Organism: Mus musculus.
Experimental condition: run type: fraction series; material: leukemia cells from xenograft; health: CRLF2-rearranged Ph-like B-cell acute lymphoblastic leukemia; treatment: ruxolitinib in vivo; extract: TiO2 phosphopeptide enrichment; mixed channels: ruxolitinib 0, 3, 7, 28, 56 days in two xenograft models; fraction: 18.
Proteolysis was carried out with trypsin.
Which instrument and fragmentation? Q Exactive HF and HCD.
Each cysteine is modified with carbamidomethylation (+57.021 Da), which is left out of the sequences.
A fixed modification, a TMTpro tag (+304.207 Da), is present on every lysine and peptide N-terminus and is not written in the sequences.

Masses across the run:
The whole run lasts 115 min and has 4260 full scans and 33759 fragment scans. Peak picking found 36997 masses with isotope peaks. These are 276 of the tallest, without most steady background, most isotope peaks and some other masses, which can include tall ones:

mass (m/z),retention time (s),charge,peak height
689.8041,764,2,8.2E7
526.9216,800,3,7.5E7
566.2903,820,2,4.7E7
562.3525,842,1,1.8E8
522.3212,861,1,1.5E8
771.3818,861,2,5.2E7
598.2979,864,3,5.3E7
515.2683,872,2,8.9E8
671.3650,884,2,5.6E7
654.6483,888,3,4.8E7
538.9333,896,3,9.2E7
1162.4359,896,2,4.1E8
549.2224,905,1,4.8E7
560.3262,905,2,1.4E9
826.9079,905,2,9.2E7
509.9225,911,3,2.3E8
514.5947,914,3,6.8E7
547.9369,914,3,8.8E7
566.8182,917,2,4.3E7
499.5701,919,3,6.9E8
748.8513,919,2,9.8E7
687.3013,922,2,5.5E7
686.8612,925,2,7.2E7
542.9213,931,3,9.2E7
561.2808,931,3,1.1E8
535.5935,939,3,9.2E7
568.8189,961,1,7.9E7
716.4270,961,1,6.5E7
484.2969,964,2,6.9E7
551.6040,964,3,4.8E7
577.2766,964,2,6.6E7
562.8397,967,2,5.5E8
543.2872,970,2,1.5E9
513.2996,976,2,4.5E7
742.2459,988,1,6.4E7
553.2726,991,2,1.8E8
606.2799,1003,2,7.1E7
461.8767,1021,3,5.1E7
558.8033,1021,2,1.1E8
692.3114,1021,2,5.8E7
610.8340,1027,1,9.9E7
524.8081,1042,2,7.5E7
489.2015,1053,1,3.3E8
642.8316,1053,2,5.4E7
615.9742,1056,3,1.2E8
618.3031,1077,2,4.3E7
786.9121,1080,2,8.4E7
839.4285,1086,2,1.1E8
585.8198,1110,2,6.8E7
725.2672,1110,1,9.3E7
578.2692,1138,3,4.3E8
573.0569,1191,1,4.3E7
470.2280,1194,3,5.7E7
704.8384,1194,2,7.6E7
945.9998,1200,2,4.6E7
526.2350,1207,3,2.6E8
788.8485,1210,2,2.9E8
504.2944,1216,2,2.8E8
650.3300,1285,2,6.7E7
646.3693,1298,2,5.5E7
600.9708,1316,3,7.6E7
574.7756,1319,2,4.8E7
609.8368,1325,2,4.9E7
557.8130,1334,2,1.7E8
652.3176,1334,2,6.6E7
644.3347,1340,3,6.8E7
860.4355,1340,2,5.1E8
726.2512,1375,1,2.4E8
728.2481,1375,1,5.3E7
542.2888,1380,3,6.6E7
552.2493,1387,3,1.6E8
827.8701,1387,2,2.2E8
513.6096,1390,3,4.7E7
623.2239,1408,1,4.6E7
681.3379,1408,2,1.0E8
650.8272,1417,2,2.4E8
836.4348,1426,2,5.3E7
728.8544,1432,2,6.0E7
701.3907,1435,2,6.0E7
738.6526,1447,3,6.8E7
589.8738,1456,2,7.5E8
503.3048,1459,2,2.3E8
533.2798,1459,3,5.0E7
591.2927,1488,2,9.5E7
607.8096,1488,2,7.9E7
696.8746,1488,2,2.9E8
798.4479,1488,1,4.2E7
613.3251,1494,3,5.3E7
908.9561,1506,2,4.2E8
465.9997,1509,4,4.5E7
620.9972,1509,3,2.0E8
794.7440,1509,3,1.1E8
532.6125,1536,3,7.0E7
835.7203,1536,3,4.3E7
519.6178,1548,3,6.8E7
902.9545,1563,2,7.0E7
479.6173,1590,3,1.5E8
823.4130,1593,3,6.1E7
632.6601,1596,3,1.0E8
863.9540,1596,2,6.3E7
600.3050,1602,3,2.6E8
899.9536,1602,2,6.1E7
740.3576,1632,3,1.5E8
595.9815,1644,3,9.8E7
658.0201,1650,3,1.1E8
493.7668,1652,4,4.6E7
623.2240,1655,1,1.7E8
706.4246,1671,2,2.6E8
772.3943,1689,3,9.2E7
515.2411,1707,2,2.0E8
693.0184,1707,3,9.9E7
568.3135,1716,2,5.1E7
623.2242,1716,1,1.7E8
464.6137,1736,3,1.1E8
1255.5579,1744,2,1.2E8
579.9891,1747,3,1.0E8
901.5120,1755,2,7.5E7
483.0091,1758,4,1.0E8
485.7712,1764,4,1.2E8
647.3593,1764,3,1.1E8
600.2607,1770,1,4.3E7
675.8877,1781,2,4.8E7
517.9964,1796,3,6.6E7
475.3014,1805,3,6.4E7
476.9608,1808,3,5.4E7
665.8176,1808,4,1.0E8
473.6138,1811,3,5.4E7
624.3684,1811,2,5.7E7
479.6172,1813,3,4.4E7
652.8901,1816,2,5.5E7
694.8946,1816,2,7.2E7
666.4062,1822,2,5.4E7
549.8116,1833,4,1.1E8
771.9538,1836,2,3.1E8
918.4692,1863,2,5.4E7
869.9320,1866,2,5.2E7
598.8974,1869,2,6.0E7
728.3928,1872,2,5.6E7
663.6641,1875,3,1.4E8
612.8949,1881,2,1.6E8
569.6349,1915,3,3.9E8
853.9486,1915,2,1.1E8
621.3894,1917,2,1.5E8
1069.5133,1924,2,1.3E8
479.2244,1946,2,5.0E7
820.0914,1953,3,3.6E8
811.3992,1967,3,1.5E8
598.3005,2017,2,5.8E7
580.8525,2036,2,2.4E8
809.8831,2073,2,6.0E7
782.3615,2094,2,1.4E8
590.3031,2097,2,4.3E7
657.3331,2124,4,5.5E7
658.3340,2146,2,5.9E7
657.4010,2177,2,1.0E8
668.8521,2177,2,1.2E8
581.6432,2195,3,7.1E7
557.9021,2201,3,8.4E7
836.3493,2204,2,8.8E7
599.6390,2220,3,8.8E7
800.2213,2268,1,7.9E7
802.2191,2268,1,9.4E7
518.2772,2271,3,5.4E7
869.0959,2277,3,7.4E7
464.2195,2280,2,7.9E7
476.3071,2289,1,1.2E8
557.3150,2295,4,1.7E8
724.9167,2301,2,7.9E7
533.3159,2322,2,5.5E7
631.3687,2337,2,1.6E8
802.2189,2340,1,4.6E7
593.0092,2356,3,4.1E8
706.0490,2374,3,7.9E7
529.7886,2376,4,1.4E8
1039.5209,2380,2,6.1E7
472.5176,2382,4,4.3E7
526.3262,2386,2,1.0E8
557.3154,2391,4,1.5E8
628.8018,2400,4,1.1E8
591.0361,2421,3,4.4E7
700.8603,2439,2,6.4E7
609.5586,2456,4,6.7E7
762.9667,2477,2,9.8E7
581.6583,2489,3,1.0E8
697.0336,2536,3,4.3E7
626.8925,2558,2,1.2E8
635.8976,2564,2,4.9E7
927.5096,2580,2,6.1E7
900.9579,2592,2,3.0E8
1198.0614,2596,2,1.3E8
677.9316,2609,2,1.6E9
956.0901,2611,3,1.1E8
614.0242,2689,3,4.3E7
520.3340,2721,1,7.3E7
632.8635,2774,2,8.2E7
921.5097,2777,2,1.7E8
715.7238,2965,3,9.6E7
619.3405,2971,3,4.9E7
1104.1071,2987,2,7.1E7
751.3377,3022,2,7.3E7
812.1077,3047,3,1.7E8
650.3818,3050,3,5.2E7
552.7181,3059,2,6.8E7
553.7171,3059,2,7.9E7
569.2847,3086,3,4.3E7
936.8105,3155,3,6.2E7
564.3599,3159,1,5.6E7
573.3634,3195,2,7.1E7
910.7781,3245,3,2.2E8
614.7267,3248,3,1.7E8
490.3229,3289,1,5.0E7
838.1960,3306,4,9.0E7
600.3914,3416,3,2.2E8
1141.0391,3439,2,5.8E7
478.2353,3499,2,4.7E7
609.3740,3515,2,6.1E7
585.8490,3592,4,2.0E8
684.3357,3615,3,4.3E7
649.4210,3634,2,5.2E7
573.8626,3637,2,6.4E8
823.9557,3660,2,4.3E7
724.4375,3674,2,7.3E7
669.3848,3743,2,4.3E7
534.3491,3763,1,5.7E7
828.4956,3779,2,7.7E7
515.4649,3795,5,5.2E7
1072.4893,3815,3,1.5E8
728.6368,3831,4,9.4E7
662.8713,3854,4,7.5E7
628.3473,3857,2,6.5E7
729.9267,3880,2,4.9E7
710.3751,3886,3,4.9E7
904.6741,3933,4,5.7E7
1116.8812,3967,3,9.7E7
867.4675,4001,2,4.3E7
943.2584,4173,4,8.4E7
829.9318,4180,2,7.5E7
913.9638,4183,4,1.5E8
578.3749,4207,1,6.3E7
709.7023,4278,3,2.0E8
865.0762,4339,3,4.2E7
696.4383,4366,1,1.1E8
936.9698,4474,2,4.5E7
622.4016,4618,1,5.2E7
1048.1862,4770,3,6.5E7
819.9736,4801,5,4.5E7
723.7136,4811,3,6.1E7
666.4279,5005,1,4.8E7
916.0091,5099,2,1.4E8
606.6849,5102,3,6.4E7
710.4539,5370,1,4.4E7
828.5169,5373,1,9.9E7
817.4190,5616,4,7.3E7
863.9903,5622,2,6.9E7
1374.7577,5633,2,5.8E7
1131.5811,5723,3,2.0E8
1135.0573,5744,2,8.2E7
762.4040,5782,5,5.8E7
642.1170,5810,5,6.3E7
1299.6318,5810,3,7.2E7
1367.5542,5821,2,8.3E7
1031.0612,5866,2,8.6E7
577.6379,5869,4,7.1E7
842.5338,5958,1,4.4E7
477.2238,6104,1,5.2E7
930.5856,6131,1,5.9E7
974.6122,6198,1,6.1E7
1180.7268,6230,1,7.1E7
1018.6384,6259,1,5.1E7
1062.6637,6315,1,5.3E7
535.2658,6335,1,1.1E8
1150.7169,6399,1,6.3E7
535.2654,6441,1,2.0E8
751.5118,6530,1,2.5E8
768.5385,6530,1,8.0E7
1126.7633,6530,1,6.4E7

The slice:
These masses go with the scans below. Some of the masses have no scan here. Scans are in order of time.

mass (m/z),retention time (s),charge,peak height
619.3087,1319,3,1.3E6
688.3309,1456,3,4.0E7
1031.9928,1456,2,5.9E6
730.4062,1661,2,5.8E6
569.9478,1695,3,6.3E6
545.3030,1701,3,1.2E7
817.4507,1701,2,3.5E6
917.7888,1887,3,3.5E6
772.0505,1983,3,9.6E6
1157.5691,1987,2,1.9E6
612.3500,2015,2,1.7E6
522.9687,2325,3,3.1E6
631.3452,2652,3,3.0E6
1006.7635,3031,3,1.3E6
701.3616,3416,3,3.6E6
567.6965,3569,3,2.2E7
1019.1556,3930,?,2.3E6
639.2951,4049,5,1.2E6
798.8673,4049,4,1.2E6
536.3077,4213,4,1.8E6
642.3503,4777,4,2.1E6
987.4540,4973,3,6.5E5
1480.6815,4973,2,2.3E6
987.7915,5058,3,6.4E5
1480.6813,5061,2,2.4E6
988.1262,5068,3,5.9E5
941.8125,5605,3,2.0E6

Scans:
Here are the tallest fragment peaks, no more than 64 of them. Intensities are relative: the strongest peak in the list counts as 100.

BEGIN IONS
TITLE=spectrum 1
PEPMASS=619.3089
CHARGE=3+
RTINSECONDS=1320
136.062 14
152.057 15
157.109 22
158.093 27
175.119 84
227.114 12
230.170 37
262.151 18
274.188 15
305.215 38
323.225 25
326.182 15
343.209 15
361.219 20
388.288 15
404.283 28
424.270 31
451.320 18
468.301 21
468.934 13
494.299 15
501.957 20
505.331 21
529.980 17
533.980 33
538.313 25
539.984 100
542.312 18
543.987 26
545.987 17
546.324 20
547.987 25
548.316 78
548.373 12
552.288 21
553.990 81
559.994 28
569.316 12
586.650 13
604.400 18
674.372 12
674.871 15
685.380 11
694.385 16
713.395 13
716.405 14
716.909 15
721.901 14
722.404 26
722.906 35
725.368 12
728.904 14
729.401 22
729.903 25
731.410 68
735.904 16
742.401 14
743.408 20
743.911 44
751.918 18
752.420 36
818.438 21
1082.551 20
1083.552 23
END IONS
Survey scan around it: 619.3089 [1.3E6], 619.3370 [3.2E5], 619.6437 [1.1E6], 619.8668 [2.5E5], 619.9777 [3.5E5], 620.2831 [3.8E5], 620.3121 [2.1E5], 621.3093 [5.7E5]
Explained peaks: 175.119 [y1+]; 305.215 [whole tag]; 424.270 [b5++]; 404.283 [b1+]; 158.093 [y1-NH3+]; 157.109 [y1-H2O+]; 505.331 [b2+]; 361.219 [y3+]; 604.400 [b3+]; 494.299 [b7-H3PO4++]; 343.209 [y3-H2O+]; 274.188 [y2+]; 586.650 [p-H3PO4+++]
Best match: VTVSRAS[+79.9663]SS[+79.9663]RSVR
Assignment confidence: 25%
Could also be: VTVSRAS[+79.9663]SSRS[+79.9663]VR (20%); VTVSRAS[+79.9663]S[+79.9663]SRSVR (20%); VTVSRASS[+79.9663]S[+79.9663]RSVR (5%)
The site of the modification is ambiguous.

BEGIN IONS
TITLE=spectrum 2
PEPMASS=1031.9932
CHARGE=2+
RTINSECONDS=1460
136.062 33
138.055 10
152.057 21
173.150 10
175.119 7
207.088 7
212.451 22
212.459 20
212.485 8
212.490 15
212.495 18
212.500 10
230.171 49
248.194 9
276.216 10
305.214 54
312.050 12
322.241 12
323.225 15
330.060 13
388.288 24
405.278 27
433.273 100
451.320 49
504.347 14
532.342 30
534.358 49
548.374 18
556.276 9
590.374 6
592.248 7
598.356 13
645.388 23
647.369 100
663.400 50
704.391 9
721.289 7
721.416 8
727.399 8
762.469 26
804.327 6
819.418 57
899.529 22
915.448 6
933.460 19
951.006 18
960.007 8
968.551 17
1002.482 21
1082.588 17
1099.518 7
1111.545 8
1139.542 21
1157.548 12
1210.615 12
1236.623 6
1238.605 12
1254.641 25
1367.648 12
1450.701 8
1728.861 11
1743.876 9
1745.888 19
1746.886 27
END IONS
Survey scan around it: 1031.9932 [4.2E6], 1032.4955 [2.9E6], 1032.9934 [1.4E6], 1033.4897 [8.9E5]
Explained peaks: 647.369 [b3+]; 433.273 [b1+]; 819.418 [b5+]; 305.214 [whole tag]; 663.400 [y3-CH4SO+]; 451.320 [y1+]; 534.358 [y2-CH4SO+]; 532.342 [b2+]; 405.278 [a1+]; 762.469 [y4-CH4SO+]; 899.529 [y5-CH4SO+]; 1002.482 [b7-H3PO4+]; 1139.542 [b8-H3PO4+]; 933.460 [b6+]; 504.347 [a2+]; 598.356 [y2+]; 1238.605 [b9-H3PO4+]; 1367.648 [b10-H3PO4+]; 704.391 [b4+]; 727.399 [y3+]; 915.448 [b6-H2O+]
Best match: QVDGDNS[+79.9663]HVEM[+15.9949]K
Assignment confidence: 99%

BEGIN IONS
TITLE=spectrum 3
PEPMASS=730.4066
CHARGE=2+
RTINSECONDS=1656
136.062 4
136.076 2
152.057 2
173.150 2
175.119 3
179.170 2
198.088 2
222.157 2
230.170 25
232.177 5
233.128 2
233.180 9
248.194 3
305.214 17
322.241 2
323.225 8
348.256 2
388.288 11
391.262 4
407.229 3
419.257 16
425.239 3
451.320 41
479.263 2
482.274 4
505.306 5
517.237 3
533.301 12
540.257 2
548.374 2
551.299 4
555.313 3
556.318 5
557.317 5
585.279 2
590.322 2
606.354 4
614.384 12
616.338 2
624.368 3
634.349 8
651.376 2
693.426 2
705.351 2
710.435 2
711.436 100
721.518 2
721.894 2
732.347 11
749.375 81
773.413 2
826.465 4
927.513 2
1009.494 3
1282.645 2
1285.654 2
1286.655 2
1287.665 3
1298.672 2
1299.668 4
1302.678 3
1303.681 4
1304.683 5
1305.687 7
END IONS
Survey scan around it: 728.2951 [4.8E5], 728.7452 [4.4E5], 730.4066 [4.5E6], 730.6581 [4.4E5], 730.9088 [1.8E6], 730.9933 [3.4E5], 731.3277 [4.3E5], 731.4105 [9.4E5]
Explained peaks: 711.436 [y3+]; 749.375 [b4+]; 451.320 [y1+]; 305.214 [whole tag]; 419.257 [b1+]; 533.301 [b2+]; 614.384 [y2+]; 732.347 [b4-NH3+]; 634.349 [b3+]; 505.306 [a2+]; 391.262 [a1+]; 606.354 [a3+]; 826.465 [y4+]; 1009.494 [b6+]; 693.426 [y3-H2O+]; 136.076 [immonium Y]; 927.513 [y5+]; 616.338 [b3-H2O+]; 721.894 [p-NH3++]
Best match: NNTDPYK
Assignment confidence: 99%

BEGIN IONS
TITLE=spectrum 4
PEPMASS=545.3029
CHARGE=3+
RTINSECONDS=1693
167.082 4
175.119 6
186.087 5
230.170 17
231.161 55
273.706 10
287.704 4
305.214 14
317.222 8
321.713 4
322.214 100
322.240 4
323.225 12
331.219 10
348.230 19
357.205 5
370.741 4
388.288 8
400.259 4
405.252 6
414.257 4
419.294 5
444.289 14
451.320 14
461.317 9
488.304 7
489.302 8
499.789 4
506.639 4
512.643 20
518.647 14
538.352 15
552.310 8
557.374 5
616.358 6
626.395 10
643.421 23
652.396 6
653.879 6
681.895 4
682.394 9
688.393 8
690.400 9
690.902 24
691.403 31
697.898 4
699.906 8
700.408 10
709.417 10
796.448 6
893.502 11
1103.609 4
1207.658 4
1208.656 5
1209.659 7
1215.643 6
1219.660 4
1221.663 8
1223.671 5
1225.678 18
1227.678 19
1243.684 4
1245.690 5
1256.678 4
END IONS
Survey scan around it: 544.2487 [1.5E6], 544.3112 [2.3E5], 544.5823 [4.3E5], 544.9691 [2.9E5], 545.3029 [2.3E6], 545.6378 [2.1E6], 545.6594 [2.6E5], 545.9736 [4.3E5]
Explained peaks: 322.214 [b3-H3PO4++]; 231.161 [b1++]; 691.403 [y4-H2O+]; 643.421 [b3-H3PO4+]; 512.643 [p-H3PO4+++]; 538.352 [y2+]; 305.214 [whole tag]; 451.320 [y1+]; 893.502 [y6+]; 709.417 [y4+]; 461.317 [b1+]; 796.448 [y5+]; 652.396 [y3+]; 557.374 [b2-NH3+]; 370.741 [b4-H3PO4++]; 414.257 [b5-H3PO4++]; 287.704 [b2++]; 499.789 [b7-H3PO4++]
Best match: RLS[+79.9663]PSGNSK
Assignment confidence: 99%

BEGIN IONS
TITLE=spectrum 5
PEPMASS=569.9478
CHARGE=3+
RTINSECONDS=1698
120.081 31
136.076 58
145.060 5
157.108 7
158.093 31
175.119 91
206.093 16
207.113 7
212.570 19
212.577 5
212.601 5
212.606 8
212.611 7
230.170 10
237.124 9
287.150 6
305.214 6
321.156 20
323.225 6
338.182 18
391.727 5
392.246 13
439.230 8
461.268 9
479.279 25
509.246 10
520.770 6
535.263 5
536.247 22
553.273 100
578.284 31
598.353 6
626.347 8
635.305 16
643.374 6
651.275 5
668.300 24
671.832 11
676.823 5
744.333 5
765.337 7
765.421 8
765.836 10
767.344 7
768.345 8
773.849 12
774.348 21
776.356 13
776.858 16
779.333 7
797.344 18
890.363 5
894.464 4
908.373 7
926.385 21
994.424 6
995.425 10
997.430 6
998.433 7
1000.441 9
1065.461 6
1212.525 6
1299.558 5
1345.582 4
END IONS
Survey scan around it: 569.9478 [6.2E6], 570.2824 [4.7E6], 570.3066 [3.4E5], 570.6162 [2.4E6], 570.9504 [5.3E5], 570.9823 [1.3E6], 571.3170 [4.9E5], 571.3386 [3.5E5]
Explained peaks: 553.273 [y4+]; 175.119 [y1+]; 136.076 [immonium Y]; 578.284 [b7++]; 120.081 [immonium F]; 158.093 [y1-NH3+]; 479.279 [b2+]; 668.300 [y5+]; 536.247 [y4-NH3+]; 926.385 [y7+]; 321.156 [y2-NH3+]; 338.182 [y2+]; 797.344 [y6+]; 635.305 [b8++]; 392.246 [b1+]; 461.268 [b2-H2O+]; 439.230 [y3+]; 765.421 [b4-NH3+]; 626.347 [b3+]; 157.108 [y1-H2O+]; 779.333 [y6-H2O+]; 908.373 [y7-H2O+]; 598.353 [a3+]; 520.770 [b6++]; 1212.525 [y9-NH3+]; 1065.461 [y8-NH3+]; 305.214 [whole tag]; 676.823 [b9-H2O++]; 535.263 [y4-H2O+]; 1299.558 [y10-NH3+]; 651.275 [y5-NH3+]; 391.727 [b4++]; 894.464 [b5-NH3+]
Best match: SSFREEDNTYR
Assignment confidence: 99%

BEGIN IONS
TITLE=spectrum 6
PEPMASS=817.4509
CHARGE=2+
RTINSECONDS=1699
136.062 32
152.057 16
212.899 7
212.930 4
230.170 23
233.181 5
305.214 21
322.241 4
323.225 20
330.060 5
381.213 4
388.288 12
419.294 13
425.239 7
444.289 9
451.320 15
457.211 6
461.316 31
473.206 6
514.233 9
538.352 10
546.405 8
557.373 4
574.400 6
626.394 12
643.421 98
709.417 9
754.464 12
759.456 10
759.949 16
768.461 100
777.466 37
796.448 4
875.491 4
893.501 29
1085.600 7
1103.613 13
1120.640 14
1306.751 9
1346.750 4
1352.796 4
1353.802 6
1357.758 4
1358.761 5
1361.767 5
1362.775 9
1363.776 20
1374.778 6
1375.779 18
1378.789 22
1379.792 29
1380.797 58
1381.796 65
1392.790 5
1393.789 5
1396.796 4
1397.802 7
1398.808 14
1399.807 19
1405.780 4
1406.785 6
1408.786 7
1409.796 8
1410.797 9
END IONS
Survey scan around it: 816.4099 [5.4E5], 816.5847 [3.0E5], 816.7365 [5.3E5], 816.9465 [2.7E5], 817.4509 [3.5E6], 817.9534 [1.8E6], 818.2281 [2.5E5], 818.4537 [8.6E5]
The same neutral mass as scan 4, in a different charge state and at about the same time. The peaks in common include scan 4's b1+, y1+, y2+, y4+, y5+ and y6+.
Explained peaks: 768.461 [p-H3PO4++]; 643.421 [b3-H3PO4+]; 461.316 [b1+]; 893.501 [y6+]; 305.214 [whole tag]; 451.320 [y1+]; 538.352 [y2+]; 709.417 [y4+]; 546.405 [a2+]; 1085.600 [b8-H3PO4+]; 574.400 [b2+]; 557.373 [b2-NH3+]; 796.448 [y5+]; 875.491 [y6-H2O+]
Best match: RLS[+79.9663]PSGNSK
Assignment confidence: 99%

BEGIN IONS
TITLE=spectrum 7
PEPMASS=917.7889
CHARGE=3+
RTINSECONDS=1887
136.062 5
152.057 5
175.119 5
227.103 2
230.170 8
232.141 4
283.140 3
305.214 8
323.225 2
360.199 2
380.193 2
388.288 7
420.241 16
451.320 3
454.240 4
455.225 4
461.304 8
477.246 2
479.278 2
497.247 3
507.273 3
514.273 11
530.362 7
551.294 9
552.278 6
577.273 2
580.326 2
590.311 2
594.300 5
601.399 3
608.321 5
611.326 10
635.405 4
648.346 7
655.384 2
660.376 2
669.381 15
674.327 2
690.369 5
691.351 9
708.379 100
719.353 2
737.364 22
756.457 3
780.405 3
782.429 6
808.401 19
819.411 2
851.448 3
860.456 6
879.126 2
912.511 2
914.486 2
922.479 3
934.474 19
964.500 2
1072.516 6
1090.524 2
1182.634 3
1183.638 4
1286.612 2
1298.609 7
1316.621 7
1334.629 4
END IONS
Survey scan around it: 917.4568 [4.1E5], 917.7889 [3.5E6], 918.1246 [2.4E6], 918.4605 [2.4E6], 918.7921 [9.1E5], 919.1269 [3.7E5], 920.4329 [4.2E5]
Explained peaks: 708.379 [y7+]; 737.364 [b4+]; 934.474 [y9+]; 808.401 [b5+]; 420.241 [b1+]; 669.381 [b7++]; 514.273 [y5+]; 611.326 [y6+]; 691.351 [y7-NH3+]; 305.214 [whole tag]; 1316.621 [y13-H3PO4+]; 530.362 [int(PK)]; 1072.516 [y17++]; 782.429 [b9++]; 860.456 [b11-H3PO4++]; 175.119 [y1+]; 608.321 [b3+]; 594.300 [y6-NH3+]; 232.141 [y2+]; 283.140 [int(PGQ)]; 601.399 [int(APK)]; 780.405 [a5+]; 756.457 [int(PKPE)]; 507.273 [b2+]; 497.247 [y5-NH3+]; 1090.524 [y11-H3PO4+]; 719.353 [b4-H2O+]; 380.193 [int(PPGQ)]; 660.376 [b7-H2O++]; 360.199 [y3+]; 819.411 [y8-H2O+]; 227.103 [int(PE)]; 477.246 [int(PPPGQ)]; 580.326 [a3+]; 590.311 [b3-H2O+]; 479.278 [a2+]
Best match: DSTEAPKPESS[+79.9663]PEPPPGQGR
Assignment confidence: 90%
Could also be: DSTEAPKPES[+79.9663]SPEPPPGQGR (10%)
The site of the modification is ambiguous.

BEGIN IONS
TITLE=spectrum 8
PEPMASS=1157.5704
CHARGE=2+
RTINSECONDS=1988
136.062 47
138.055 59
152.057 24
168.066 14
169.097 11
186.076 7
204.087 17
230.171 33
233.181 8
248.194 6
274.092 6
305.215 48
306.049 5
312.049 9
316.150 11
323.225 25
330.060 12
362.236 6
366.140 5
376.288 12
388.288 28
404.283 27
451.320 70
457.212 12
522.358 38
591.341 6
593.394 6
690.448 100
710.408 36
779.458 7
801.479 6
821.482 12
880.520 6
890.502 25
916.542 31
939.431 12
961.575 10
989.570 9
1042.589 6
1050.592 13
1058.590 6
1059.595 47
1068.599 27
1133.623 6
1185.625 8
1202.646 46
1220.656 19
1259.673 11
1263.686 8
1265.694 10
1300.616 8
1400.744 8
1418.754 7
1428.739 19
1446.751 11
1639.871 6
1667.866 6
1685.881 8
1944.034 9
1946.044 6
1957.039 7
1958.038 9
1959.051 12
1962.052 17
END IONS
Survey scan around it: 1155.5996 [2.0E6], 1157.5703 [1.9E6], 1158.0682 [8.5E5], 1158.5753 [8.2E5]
Explained peaks: 690.448 [y4+]; 451.320 [y1+]; 305.215 [whole tag]; 522.358 [y2+]; 916.542 [y6+]; 404.283 [b1+]; 890.502 [b6-H3PO4+]; 821.482 [b5+]; 376.288 [a1+]; 989.570 [b7-H3PO4+]; 1300.616 [b10-H3PO4+]; 593.394 [y3+]; 1133.623 [b9-H3PO4+]; 1042.589 [y8-H3PO4+]; 801.479 [y5-H2O+]
Best match: VSSSRS[+79.9663]VSGS[+79.9663]PEPAAK
Assignment confidence: 55%
Could also be: VSSSRSVS[+79.9663]GS[+79.9663]PEPAAK (30%)
The site of the modification is ambiguous.

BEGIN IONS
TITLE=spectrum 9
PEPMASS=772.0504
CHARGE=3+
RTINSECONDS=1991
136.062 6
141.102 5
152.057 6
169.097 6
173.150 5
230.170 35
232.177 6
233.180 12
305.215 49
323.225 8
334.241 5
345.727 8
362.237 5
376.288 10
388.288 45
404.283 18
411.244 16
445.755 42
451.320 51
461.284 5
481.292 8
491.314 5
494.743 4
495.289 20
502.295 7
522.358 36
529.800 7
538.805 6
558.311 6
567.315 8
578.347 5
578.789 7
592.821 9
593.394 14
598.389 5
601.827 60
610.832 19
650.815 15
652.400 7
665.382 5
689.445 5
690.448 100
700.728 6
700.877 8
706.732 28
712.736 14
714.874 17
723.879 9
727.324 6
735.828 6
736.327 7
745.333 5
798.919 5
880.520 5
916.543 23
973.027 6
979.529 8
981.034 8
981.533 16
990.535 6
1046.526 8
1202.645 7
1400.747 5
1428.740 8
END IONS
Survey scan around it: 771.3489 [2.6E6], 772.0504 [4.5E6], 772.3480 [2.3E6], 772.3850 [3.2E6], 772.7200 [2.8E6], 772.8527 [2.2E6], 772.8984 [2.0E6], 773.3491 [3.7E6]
Explained peaks: 690.448 [y4+]; 451.320 [y1+]; 305.215 [whole tag]; 445.755 [b6-H3PO4++]; 522.358 [y2+]; 916.543 [y6+]; 495.289 [b7-H3PO4++]; 404.283 [b1+]; 411.244 [b5++]; 650.815 [b10-H3PO4++]; 593.394 [y3+]; 376.288 [a1+]; 345.727 [y4++]; 567.315 [b9-H3PO4++]; 578.789 [b8-H2O++]; 169.097 [int(PA)]; 538.805 [b8-H3PO4++]; 491.314 [b2+]; 665.382 [b4+]; 141.102 [int(PA-CO)]; 578.347 [b3+]; 494.743 [b6++]
Best match: VSSSRS[+79.9663]VSGS[+79.9663]PEPAAK
Assignment confidence: 95%

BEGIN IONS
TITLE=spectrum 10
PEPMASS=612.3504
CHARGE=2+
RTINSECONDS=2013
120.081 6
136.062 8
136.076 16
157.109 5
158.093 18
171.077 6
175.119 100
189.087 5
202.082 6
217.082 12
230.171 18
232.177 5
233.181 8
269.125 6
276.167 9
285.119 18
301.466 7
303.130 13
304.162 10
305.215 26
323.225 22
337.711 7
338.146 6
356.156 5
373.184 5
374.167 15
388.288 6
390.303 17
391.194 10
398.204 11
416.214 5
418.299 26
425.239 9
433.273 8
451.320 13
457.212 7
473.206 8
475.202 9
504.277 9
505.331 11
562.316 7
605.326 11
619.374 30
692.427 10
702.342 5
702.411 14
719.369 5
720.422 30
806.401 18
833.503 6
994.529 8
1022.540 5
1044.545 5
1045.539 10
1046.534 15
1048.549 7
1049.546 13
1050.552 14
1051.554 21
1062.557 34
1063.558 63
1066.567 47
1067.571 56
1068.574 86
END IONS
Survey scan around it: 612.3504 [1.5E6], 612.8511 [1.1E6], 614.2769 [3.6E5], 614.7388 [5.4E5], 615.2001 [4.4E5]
Explained peaks: 175.119 [y1+]; 619.374 [b3+]; 720.422 [b4+]; 418.299 [b1+]; 305.215 [whole tag]; 806.401 [y7+]; 158.093 [y1-NH3+]; 285.119 [int(SNT-H2O)]; 390.303 [a1+]; 374.167 [y3-NH3+]; 702.411 [b4-H2O+]; 303.130 [int(SNT)]; 605.326 [y5+]; 505.331 [b2+]; 304.162 [y2+]; 391.194 [y3+]; 692.427 [a4+]; 504.277 [y4+]; 833.503 [b5+]; 416.214 [int(SNTI)]; 702.342 [y6-NH3+]; 373.184 [y3-H2O+]; 719.369 [y6+]; 157.109 [y1-H2O+]
Best match: ISNTISER
Assignment confidence: 99%

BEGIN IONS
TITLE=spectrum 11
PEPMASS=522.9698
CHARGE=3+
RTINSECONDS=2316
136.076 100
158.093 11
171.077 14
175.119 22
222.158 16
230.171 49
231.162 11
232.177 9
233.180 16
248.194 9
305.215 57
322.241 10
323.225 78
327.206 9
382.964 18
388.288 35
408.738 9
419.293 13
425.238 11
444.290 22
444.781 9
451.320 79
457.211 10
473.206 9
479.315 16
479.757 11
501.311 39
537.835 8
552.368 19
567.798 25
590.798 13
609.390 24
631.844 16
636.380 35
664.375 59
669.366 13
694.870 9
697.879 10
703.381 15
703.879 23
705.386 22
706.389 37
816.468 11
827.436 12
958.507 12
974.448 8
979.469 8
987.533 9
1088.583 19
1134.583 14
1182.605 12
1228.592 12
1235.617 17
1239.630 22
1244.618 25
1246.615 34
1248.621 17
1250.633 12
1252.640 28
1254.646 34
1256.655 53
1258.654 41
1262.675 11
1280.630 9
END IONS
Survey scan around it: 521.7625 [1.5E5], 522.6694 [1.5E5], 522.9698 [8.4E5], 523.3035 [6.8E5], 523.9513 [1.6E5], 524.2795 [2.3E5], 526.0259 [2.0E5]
Explained peaks: 136.076 [immonium Y]; 451.320 [y1+]; 664.375 [b3-NH3+]; 305.215 [whole tag]; 501.311 [b2-NH3+]; 609.390 [y3+]; 552.368 [y2+]; 827.436 [b4-NH3+]; 958.507 [b5+]; 231.162 [b1++]; 479.757 [b5++]
Best match: RGYYNGTK
Assignment confidence: 95%

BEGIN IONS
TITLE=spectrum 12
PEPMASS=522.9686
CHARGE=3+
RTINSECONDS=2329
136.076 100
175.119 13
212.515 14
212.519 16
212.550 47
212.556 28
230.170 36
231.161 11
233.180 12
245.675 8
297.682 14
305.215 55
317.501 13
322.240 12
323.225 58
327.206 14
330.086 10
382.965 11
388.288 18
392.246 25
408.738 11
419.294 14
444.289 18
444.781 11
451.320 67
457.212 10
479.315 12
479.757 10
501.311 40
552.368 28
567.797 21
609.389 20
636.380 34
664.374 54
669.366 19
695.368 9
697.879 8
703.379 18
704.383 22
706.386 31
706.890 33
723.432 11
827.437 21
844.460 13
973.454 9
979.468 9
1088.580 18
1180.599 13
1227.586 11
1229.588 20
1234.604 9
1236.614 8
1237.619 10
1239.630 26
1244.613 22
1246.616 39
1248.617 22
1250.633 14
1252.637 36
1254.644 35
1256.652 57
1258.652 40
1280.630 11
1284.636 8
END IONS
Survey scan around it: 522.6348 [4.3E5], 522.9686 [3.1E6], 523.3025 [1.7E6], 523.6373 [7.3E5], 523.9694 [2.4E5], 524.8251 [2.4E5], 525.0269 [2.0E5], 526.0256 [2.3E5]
The same precursor as scan 11 and at about the same time. Shared peaks include that scan's b1++, b5++, y1+, y2+ and y3+.
Explained peaks: 136.076 [immonium Y]; 451.320 [y1+]; 305.215 [whole tag]; 664.374 [b3-NH3+]; 501.311 [b2-NH3+]; 552.368 [y2+]; 827.437 [b4-NH3+]; 609.389 [y3+]; 844.460 [b4+]; 231.161 [b1++]; 723.432 [y4+]; 479.757 [b5++]
Best match: RGYYNGTK
Assignment confidence: 99%

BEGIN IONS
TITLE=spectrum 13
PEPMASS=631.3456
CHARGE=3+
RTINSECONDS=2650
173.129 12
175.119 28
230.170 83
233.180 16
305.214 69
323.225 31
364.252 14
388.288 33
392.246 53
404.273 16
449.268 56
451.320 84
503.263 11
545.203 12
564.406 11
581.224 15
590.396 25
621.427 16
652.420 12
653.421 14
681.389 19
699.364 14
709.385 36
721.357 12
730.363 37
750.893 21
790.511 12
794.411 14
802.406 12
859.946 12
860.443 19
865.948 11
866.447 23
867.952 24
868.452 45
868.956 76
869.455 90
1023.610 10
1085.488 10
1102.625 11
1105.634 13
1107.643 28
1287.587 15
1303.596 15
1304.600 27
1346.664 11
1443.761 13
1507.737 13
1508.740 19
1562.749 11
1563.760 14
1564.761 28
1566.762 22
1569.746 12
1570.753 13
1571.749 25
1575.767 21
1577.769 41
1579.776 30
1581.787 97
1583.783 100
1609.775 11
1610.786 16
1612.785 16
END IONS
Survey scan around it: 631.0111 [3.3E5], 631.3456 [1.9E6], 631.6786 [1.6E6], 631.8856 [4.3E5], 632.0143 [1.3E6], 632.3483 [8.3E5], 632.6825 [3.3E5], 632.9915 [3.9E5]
Explained peaks: 451.320 [y1+]; 305.214 [whole tag]; 449.268 [b2+]; 392.246 [b1+]; 709.385 [b4+]; 590.396 [y2-NH3+]; 750.893 [y10++]; 681.389 [a4+]; 404.273 [y4++]; 364.252 [a1+]; 1443.761 [y9+]; 790.511 [y4-NH3+]; 721.357 [b10++]; 1023.610 [y6+]; 1085.488 [b7+]
Best match: SGPYCSESIRK
Assignment confidence: 99%

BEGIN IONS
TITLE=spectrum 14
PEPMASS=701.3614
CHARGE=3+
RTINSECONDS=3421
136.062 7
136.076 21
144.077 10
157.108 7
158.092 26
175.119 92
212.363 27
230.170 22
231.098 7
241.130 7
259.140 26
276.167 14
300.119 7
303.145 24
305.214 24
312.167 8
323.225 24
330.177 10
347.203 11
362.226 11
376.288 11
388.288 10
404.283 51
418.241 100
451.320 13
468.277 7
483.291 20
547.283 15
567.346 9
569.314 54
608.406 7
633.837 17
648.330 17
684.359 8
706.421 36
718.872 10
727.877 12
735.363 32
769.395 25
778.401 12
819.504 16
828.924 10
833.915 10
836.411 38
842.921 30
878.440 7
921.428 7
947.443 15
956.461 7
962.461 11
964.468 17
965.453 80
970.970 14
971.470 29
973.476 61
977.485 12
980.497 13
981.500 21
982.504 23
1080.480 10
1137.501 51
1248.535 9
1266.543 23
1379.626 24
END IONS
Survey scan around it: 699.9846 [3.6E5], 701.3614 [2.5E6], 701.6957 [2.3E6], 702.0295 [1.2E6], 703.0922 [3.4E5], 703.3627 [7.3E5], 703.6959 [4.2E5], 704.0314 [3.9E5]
Explained peaks: 418.241 [y4+]; 175.119 [y1+]; 965.453 [y9+]; 569.314 [b7++]; 1137.501 [y11+]; 404.283 [b1+]; 836.411 [y8+]; 706.421 [b3-NH3+]; 735.363 [y7+]; 842.921 [b12++]; 158.092 [y1-NH3+]; 259.140 [y2-NH3+]; 769.395 [b11-H2O++]; 305.214 [whole tag]; 1379.626 [y13+]; 1266.543 [y12+]; 136.076 [immonium Y]; 483.291 [b5++]; 648.330 [y6+]; 633.837 [b8++]; 819.504 [b4-NH3+]; 947.443 [y9-H2O+]; 547.283 [y5+]; 276.167 [y2+]; 727.877 [b10++]; 778.401 [b11++]; 347.203 [y3+]; 362.226 [b3++]; 376.288 [a1+]; 833.915 [b12-H2O++]; 330.177 [y3-NH3+]; 718.872 [b10-H2O++]; 1080.480 [y10+]; 567.346 [b2+]; 1248.535 [y12-H2O+]; 684.359 [b9++]; 878.440 [b13++]; 231.098 [int(ET)]; 157.108 [y1-H2O+]
Best match: VYRIEGDETSTEAATR
Assignment confidence: 99%

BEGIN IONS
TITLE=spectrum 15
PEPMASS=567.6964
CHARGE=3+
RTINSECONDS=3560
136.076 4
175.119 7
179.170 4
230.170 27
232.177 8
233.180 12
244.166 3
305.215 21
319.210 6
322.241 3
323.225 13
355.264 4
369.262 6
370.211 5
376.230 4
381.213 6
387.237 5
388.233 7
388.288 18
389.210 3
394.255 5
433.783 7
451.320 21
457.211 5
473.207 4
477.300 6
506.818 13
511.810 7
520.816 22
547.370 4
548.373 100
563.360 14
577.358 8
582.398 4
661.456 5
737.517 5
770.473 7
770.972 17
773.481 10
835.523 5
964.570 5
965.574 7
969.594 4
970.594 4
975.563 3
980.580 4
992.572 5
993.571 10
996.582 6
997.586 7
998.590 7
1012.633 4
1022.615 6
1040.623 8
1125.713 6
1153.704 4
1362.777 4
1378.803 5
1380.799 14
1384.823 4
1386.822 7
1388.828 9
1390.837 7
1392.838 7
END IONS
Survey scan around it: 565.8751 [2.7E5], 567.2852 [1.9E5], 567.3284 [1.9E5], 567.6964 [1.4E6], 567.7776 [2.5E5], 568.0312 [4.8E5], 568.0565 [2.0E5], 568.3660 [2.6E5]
Explained peaks: 548.373 [y2+]; 305.215 [whole tag]; 451.320 [y1+]; 577.358 [b5++]; 433.783 [b2++]; 369.262 [b1++]; 1125.713 [a5+]; 964.570 [y6+]; 737.517 [b1+]; 835.523 [y5+]; 1153.704 [b5+]
Best match: KETSVPK
Assignment confidence: 30%

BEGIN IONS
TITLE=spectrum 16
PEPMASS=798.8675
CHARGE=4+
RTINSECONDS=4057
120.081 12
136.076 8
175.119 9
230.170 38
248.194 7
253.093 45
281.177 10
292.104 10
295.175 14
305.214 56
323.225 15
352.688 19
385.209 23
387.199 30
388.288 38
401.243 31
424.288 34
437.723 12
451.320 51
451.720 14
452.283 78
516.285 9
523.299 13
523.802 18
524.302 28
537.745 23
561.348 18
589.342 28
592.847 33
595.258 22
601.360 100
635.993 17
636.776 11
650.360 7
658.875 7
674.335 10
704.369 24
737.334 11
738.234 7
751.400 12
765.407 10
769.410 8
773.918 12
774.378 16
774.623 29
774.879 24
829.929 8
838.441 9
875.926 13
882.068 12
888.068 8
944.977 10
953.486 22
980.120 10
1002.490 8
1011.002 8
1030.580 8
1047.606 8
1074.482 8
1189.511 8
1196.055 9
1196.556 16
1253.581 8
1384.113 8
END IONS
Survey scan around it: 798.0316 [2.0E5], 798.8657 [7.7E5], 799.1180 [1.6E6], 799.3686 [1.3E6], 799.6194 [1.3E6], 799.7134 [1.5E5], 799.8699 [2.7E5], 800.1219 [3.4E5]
Explained peaks: 601.360 [y6++]; 452.283 [b1+]; 305.214 [whole tag]; 451.320 [y1+]; 253.093 [int(HD)]; 424.288 [a1+]; 592.847 [y6-NH3++]; 401.243 [y6+++]; 387.199 [b4-H3PO4++]; 774.623 [p-H3PO4++++ isotope]; 589.342 [b2+]; 704.369 [b3+]; 774.879 [p-H3PO4++++ 2nd isotope]; 537.745 [b7-H3PO4++]; 953.486 [y12++]; 595.258 [b8-H3PO4++]; 352.688 [b3++]; 561.348 [a2+]; 635.993 [y12+++]; 774.378 [p-H3PO4++++]; 1196.556 [y17-H3PO4++ isotope]; 295.175 [b2++]; 451.720 [b5-H3PO4++]; 120.081 [immonium F]; 773.918 [y9++]; 765.407 [y9-NH3++]; 944.977 [y12-NH3++]; 674.335 [y13+++]; 1196.055 [y17-H3PO4++]; 516.285 [y9+++]; 838.441 [y10++]; 829.929 [y10-NH3++]; 1074.482 [b7-H3PO4+]; 1011.002 [y13++]; 1002.490 [y13-NH3++]; 136.076 [immonium Y]; 1189.511 [b8-H3PO4+]; 658.875 [y7++]; 650.360 [y7-NH3++]
Best match: FHDS[+79.9663]EGDDTEETEDYRQFRK
Assignment confidence: 99%

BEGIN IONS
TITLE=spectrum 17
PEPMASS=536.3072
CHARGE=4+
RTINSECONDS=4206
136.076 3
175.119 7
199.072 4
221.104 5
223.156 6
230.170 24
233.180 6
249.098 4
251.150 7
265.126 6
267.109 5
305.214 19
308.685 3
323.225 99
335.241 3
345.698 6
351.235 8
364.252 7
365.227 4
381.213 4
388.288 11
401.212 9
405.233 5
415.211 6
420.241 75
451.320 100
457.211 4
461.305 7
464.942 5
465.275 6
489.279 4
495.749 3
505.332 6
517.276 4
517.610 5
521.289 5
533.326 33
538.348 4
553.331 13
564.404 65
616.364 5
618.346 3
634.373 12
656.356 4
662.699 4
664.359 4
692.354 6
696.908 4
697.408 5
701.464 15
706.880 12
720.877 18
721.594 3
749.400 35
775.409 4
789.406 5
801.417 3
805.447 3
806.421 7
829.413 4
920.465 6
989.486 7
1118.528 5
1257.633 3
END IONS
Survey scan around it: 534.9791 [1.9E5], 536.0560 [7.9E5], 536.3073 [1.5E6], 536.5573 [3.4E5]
Explained peaks: 451.320 [y1+]; 564.404 [y2+]; 305.214 [whole tag]; 720.877 [b6++]; 701.464 [y3+]; 351.235 [y3++]; 789.406 [b7++]; 656.356 [b5++]
Best match: LT[+79.9663]S[+79.9663]LKEHIK picked at isotope +1
Assignment confidence: 95%

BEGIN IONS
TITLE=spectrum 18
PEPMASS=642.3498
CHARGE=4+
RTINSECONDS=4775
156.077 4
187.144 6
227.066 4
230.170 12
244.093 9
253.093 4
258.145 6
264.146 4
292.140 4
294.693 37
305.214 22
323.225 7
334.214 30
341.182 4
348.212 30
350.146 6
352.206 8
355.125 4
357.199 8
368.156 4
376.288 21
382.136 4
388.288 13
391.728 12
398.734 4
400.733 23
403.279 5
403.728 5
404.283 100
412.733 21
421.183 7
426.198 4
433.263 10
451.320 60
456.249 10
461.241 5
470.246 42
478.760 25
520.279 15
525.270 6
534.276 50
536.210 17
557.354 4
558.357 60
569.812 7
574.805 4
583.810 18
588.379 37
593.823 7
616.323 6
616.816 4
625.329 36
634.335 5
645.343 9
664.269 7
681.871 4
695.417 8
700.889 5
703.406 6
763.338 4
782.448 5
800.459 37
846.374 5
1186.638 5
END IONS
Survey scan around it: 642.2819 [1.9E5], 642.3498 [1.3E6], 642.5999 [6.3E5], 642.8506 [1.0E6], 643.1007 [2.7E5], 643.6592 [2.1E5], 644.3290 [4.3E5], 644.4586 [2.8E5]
Explained peaks: 404.283 [b1+]; 451.320 [y1+]; 558.357 [b3+]; 534.276 [b7++]; 470.246 [b6++]; 588.379 [y2+]; 294.693 [y2++]; 800.459 [y4+]; 625.329 [b9-H2O++]; 348.212 [b4++]; 400.733 [y4++]; 305.214 [whole tag]; 412.733 [b5++]; 376.288 [a1+]; 583.810 [b8++]; 536.210 [int(PGHED)]; 391.728 [y4-H2O++]; 456.249 [y5-H2O++]; 244.093 [int(DQ)]; 695.417 [b4+]; 352.206 [y3++]; 664.269 [int(PGHEDQ)]; 421.183 [int(PGHE)]; 593.823 [y8++]; 525.270 [b7-H2O++]; 703.406 [y3+]; 350.146 [int(PDH)]; 258.145 [int(ISG)]; 461.241 [b6-H2O++]; 700.889 [y10++]; 634.335 [b9++]; 1186.638 [y8+]; 782.448 [y4-H2O+]; 403.728 [b5-H2O++]; 292.140 [int(PGH)]; 382.136 [int(HED)]; 574.805 [b8-H2O++]; 681.871 [b10-H2O++]; 253.093 [int(DH)]
Best match: VPGHEDQVTISGLEPDHK
Assignment confidence: 99%

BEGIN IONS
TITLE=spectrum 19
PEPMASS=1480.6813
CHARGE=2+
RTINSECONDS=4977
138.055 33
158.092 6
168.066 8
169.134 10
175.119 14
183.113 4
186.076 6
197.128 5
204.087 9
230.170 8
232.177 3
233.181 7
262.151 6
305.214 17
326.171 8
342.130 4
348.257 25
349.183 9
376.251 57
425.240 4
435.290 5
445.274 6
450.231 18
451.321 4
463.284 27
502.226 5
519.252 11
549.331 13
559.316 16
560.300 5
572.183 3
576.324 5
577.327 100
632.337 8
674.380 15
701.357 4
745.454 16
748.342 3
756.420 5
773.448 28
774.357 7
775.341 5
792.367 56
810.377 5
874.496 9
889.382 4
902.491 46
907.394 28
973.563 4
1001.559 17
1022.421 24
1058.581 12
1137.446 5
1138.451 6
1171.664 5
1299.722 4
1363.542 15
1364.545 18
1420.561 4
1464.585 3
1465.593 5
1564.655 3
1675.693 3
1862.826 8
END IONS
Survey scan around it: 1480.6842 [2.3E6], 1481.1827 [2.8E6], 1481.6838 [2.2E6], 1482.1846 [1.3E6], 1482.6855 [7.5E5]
Explained peaks: 577.327 [b3+]; 376.251 [b1+]; 792.367 [y7-H3PO4+]; 902.491 [b6+]; 773.448 [b5+]; 907.394 [y8-H3PO4+]; 463.284 [b2+]; 348.257 [a1+]; 1022.421 [y9-H3PO4+]; 1364.545 [y12-H3PO4+ isotope]; 450.231 [y4+]; 305.214 [whole tag]; 1001.559 [b7+]; 559.316 [b3-H2O+]; 745.454 [a5+]; 674.380 [b4+]; 1363.542 [y12-H3PO4+]; 175.119 [y1+]; 549.331 [a3+]; 1058.581 [b8+]; 519.252 [y5-H3PO4+]; 169.134 [int(PV-CO)]; 349.183 [y3+]; 874.496 [a6+]; 632.337 [y6-H3PO4+]; 326.171 [int(PVE)]; 1138.451 [y10-H3PO4+ isotope]; 262.151 [y2+]; 158.092 [y1-NH3+]; 445.274 [b2-H2O+]; 1465.593 [y13-H3PO4+ isotope]; 1171.664 [b9+]; 197.128 [int(PV)]; 756.420 [b5-NH3+]; 435.290 [a2+]; 1137.446 [y10-H3PO4+]; 560.300 [b3-NH3+]; 342.130 [int(PED)]; 425.240 [int(PVEV)]; 973.563 [a7+]; 1299.722 [b10+]; 572.183 [int(PEDDD)]; 1464.585 [y13-H3PO4+]
Best match: ASNPVEVGIQVTPEDDDCLS[+79.9663]TSSR
Assignment confidence: 98%

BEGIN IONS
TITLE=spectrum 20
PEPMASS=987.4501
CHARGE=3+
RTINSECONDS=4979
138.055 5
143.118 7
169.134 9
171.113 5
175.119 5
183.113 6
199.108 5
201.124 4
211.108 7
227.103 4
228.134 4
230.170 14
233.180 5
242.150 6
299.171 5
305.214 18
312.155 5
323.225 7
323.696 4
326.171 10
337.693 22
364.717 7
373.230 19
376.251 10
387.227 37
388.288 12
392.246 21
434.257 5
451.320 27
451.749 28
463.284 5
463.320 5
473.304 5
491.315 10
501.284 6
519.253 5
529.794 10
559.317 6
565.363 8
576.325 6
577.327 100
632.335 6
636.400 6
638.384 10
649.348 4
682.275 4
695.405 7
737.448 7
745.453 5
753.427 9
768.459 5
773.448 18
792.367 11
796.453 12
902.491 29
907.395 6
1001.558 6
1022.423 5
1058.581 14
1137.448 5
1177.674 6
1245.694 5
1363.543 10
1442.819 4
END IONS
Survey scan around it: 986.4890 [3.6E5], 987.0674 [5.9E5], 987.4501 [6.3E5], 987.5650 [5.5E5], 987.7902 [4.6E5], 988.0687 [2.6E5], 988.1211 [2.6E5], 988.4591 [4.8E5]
Explained peaks: 577.327 [b3+]; 902.491 [b6+]; 305.214 [whole tag]; 773.448 [b5+]; 1058.581 [b8+]; 792.367 [y7-H3PO4+]; 326.171 [int(PVE)]; 376.251 [b1+]; 1363.543 [y12-H3PO4+]; 1001.558 [b7+]; 559.317 [b3-H2O+]; 907.395 [y8-H3PO4+]; 632.335 [y6-H3PO4+]; 1137.448 [y10-H3PO4+]; 519.253 [y5-H3PO4+]; 299.171 [int(GIQ)]; 175.119 [y1+]; 1022.423 [y9-H3PO4+]; 463.284 [b2+]; 745.453 [a5+]; 682.275 [y12-H3PO4++]
Best match: ASNPVEVGIQVTPEDDDCLS[+79.9663]TSSR
Assignment confidence: 30%
Could also be: ASNPVEVGIQVTPEDDDCLSTS[+79.9663]SR (20%); ASNPVEVGIQVTPEDDDCLSTSS[+79.9663]R (20%); ASNPVEVGIQVTPEDDDCLST[+79.9663]SSR (15%)
The site of the modification is ambiguous.

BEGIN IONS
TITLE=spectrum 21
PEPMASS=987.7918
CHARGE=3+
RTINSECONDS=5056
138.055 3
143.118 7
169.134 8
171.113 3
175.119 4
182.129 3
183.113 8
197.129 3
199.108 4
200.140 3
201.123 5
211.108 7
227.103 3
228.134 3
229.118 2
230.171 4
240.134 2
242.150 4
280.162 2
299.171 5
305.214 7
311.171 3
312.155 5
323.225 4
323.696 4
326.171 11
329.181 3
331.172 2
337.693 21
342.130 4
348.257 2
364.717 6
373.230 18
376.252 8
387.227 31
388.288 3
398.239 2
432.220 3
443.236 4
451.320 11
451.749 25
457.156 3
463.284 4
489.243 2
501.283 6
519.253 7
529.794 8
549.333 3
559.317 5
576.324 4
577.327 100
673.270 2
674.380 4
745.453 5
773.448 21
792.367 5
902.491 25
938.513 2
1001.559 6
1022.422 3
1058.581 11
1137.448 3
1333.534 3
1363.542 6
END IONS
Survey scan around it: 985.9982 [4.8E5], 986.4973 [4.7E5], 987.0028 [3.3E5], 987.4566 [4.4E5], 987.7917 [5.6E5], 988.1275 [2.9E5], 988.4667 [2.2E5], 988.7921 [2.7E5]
Explained peaks: 577.327 [b3+]; 902.491 [b6+]; 773.448 [b5+]; 1058.581 [b8+]; 326.171 [int(PVE)]; 169.134 [int(PV-CO)]; 376.252 [b1+]; 183.113 [int(VT-H2O)]; 519.253 [y5-H3PO4+]; 211.108 [int(VE-H2O)]; 143.118 [int(GI-CO)]; 305.214 [whole tag]; 1363.542 [y12-H3PO4+]; 1001.559 [b7+]; 745.453 [a5+]; 559.317 [b3-H2O+]; 792.367 [y7-H3PO4+]; 201.123 [int(VT)]; 299.171 [int(GIQ)]; 199.108 [int(TP)]; 242.150 [int(IQ)]; 342.130 [int(PED)]; 463.284 [b2+]; 175.119 [y1+]; 674.380 [b4+]; 227.103 [int(PE)]; 197.129 [int(PV)]; 549.333 [a3+]; 311.171 [int(NPV)]; 200.140 [int(QV-CO)]; 457.156 [int(PEDD)]; 228.134 [int(QV)]; 432.220 [y4-H3PO4+]; 171.113 [int(GI)]; 329.181 [int(QVT)]; 1022.422 [y9-H3PO4+]; 1137.448 [y10-H3PO4+]; 398.239 [int(VGIQ)]; 331.172 [y3-H3PO4+]; 348.257 [a1+]; 229.118 [int(VE)]
Best match: ASNPVEVGIQVTPEDDDCLSTS[+79.9663]SR picked at isotope +1
Assignment confidence: 50%
Could also be: ASNPVEVGIQVTPEDDDCLSTSS[+79.9663]R picked at isotope +1 (35%); ASNPVEVGIQVTPEDDDCLST[+79.9663]SSR picked at isotope +1 (10%)
The site of the modification is ambiguous.

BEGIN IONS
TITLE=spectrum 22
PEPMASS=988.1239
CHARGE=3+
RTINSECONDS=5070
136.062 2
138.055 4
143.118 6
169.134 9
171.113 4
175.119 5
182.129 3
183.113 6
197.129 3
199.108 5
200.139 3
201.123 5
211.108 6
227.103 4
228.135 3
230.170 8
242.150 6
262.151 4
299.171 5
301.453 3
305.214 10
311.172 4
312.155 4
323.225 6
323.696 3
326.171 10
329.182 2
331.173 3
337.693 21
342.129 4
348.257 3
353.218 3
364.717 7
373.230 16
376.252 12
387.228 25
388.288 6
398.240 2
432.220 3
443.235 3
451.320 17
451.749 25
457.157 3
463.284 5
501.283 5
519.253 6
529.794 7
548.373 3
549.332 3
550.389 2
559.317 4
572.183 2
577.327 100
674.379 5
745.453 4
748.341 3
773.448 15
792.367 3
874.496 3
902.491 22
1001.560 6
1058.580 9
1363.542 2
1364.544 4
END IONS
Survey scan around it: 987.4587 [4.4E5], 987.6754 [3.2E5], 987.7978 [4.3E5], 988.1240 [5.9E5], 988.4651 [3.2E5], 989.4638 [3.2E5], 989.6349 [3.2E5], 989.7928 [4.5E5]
Explained peaks: 577.327 [b3+]; 902.491 [b6+]; 773.448 [b5+]; 376.252 [b1+]; 305.214 [whole tag]; 326.171 [int(PVE)]; 169.134 [int(PV-CO)]; 1058.580 [b8+]; 143.118 [int(GI-CO)]; 519.253 [y5-H3PO4+]; 183.113 [int(VT-H2O)]; 242.150 [int(IQ)]; 1001.560 [b7+]; 463.284 [b2+]; 674.379 [b4+]; 175.119 [y1+]; 199.108 [int(TP)]; 299.171 [int(GIQ)]; 201.123 [int(VT)]; 559.317 [b3-H2O+]; 342.129 [int(PED)]; 171.113 [int(GI)]; 227.103 [int(PE)]; 745.453 [a5+]; 311.172 [int(NPV)]; 262.151 [y2+]; 1364.544 [y12-H3PO4+ isotope]; 200.139 [int(QV-CO)]; 432.220 [y4-H3PO4+]; 197.129 [int(PV)]; 228.135 [int(QV)]; 549.332 [a3+]; 457.157 [int(PEDD)]; 331.173 [y3-H3PO4+]; 348.257 [a1+]; 874.496 [a6+]; 792.367 [y7-H3PO4+]; 572.183 [int(PEDDD)]; 398.240 [int(VGIQ)]; 329.182 [int(QVT)]; 1363.542 [y12-H3PO4+]
Best match: ASNPVEVGIQVTPEDDDCLSTS[+79.9663]SR picked at isotope +2
Assignment confidence: 70%
Could also be: ASNPVEVGIQVTPEDDDCLST[+79.9663]SSR picked at isotope +2 (10%); ASNPVEVGIQVTPEDDDCLSTSS[+79.9663]R picked at isotope +2 (10%); ASNPVEVGIQVTPEDDDCLS[+79.9663]TSSR picked at isotope +2 (5%)
The site of the modification is ambiguous.

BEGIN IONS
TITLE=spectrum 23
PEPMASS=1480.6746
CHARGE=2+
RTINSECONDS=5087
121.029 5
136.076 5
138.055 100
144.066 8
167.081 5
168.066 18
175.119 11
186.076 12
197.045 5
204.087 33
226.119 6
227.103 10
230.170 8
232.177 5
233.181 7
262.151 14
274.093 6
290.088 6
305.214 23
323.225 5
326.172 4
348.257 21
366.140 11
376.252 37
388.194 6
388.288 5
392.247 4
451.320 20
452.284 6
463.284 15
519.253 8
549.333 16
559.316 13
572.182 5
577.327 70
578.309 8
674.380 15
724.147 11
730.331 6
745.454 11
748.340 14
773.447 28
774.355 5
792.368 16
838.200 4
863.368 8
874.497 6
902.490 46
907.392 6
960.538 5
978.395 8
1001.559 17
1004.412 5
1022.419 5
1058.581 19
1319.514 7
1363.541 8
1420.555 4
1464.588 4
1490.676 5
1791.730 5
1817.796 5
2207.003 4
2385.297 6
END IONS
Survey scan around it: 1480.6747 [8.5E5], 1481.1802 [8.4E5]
The same precursor as scan 19, but 2 min later. A modification may sit on another residue here, which would move the fragments between the two sites. Recurring here: scan 19's b3+, b4+, b5+, b6+, b7+, b8+, y1+ and y2+.
Explained peaks: 577.327 [b3+]; 902.490 [b6+]; 376.252 [b1+]; 773.447 [b5+]; 305.214 [whole tag]; 348.257 [a1+]; 1058.581 [b8+]; 1001.559 [b7+]; 792.368 [y7-H3PO4+]; 549.333 [a3+]; 463.284 [b2+]; 674.380 [b4+]; 262.151 [y2+]; 559.316 [b3-H2O+]; 175.119 [y1+]; 745.454 [a5+]; 227.103 [int(PE)]; 1363.541 [y12-H3PO4+]; 519.253 [y5-H3PO4+]; 907.392 [y8-H3PO4+]; 874.497 [a6+]; 1022.419 [y9-H3PO4+]; 572.182 [int(PEDDD)]; 326.172 [int(PVE)]; 1464.588 [y13-H3PO4+]
Best match: ASNPVEVGIQVTPEDDDCLSTS[+79.9663]SR
Assignment confidence: 55%
Could also be: ASNPVEVGIQVTPEDDDCLS[+79.9663]TSSR (30%); ASNPVEVGIQVTPEDDDCLST[+79.9663]SSR (10%)
The site of the modification is ambiguous.

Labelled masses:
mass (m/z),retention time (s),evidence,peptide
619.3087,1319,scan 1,VTVSRAS[+79.9663]SS[+79.9663]RSVR (only a guess)
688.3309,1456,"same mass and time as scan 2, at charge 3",QVDGDNS[+79.9663]HVEM[+15.9949]K
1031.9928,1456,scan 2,QVDGDNS[+79.9663]HVEM[+15.9949]K
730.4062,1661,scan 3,NNTDPYK
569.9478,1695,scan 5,SSFREEDNTYR
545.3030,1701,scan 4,RLS[+79.9663]PSGNSK
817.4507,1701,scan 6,RLS[+79.9663]PSGNSK
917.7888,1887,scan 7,DSTEAPKPESS[+79.9663]PEPPPGQGR (site uncertain)
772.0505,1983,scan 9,VSSSRS[+79.9663]VSGS[+79.9663]PEPAAK
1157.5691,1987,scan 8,VSSSRS[+79.9663]VSGS[+79.9663]PEPAAK (site uncertain)
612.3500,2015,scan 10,ISNTISER
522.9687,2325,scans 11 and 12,RGYYNGTK
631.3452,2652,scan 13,SGPYCSESIRK
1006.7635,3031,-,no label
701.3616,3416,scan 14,VYRIEGDETSTEAATR
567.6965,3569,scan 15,KETSVPK (only a guess)
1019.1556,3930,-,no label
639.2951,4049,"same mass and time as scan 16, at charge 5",FHDS[+79.9663]EGDDTEETEDYRQFRK
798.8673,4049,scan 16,FHDS[+79.9663]EGDDTEETEDYRQFRK
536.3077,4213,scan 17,LT[+79.9663]S[+79.9663]LKEHIK picked at isotope +1
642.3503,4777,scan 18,VPGHEDQVTISGLEPDHK
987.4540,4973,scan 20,ASNPVEVGIQVTPEDDDCLS[+79.9663]TSSR (site uncertain)
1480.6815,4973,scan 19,ASNPVEVGIQVTPEDDDCLS[+79.9663]TSSR
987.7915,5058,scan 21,ASNPVEVGIQVTPEDDDCLSTS[+79.9663]SR picked at isotope +1 (site uncertain)
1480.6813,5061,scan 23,ASNPVEVGIQVTPEDDDCLSTS[+79.9663]SR (site uncertain)
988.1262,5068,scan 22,ASNPVEVGIQVTPEDDDCLSTS[+79.9663]SR picked at isotope +2 (site uncertain)
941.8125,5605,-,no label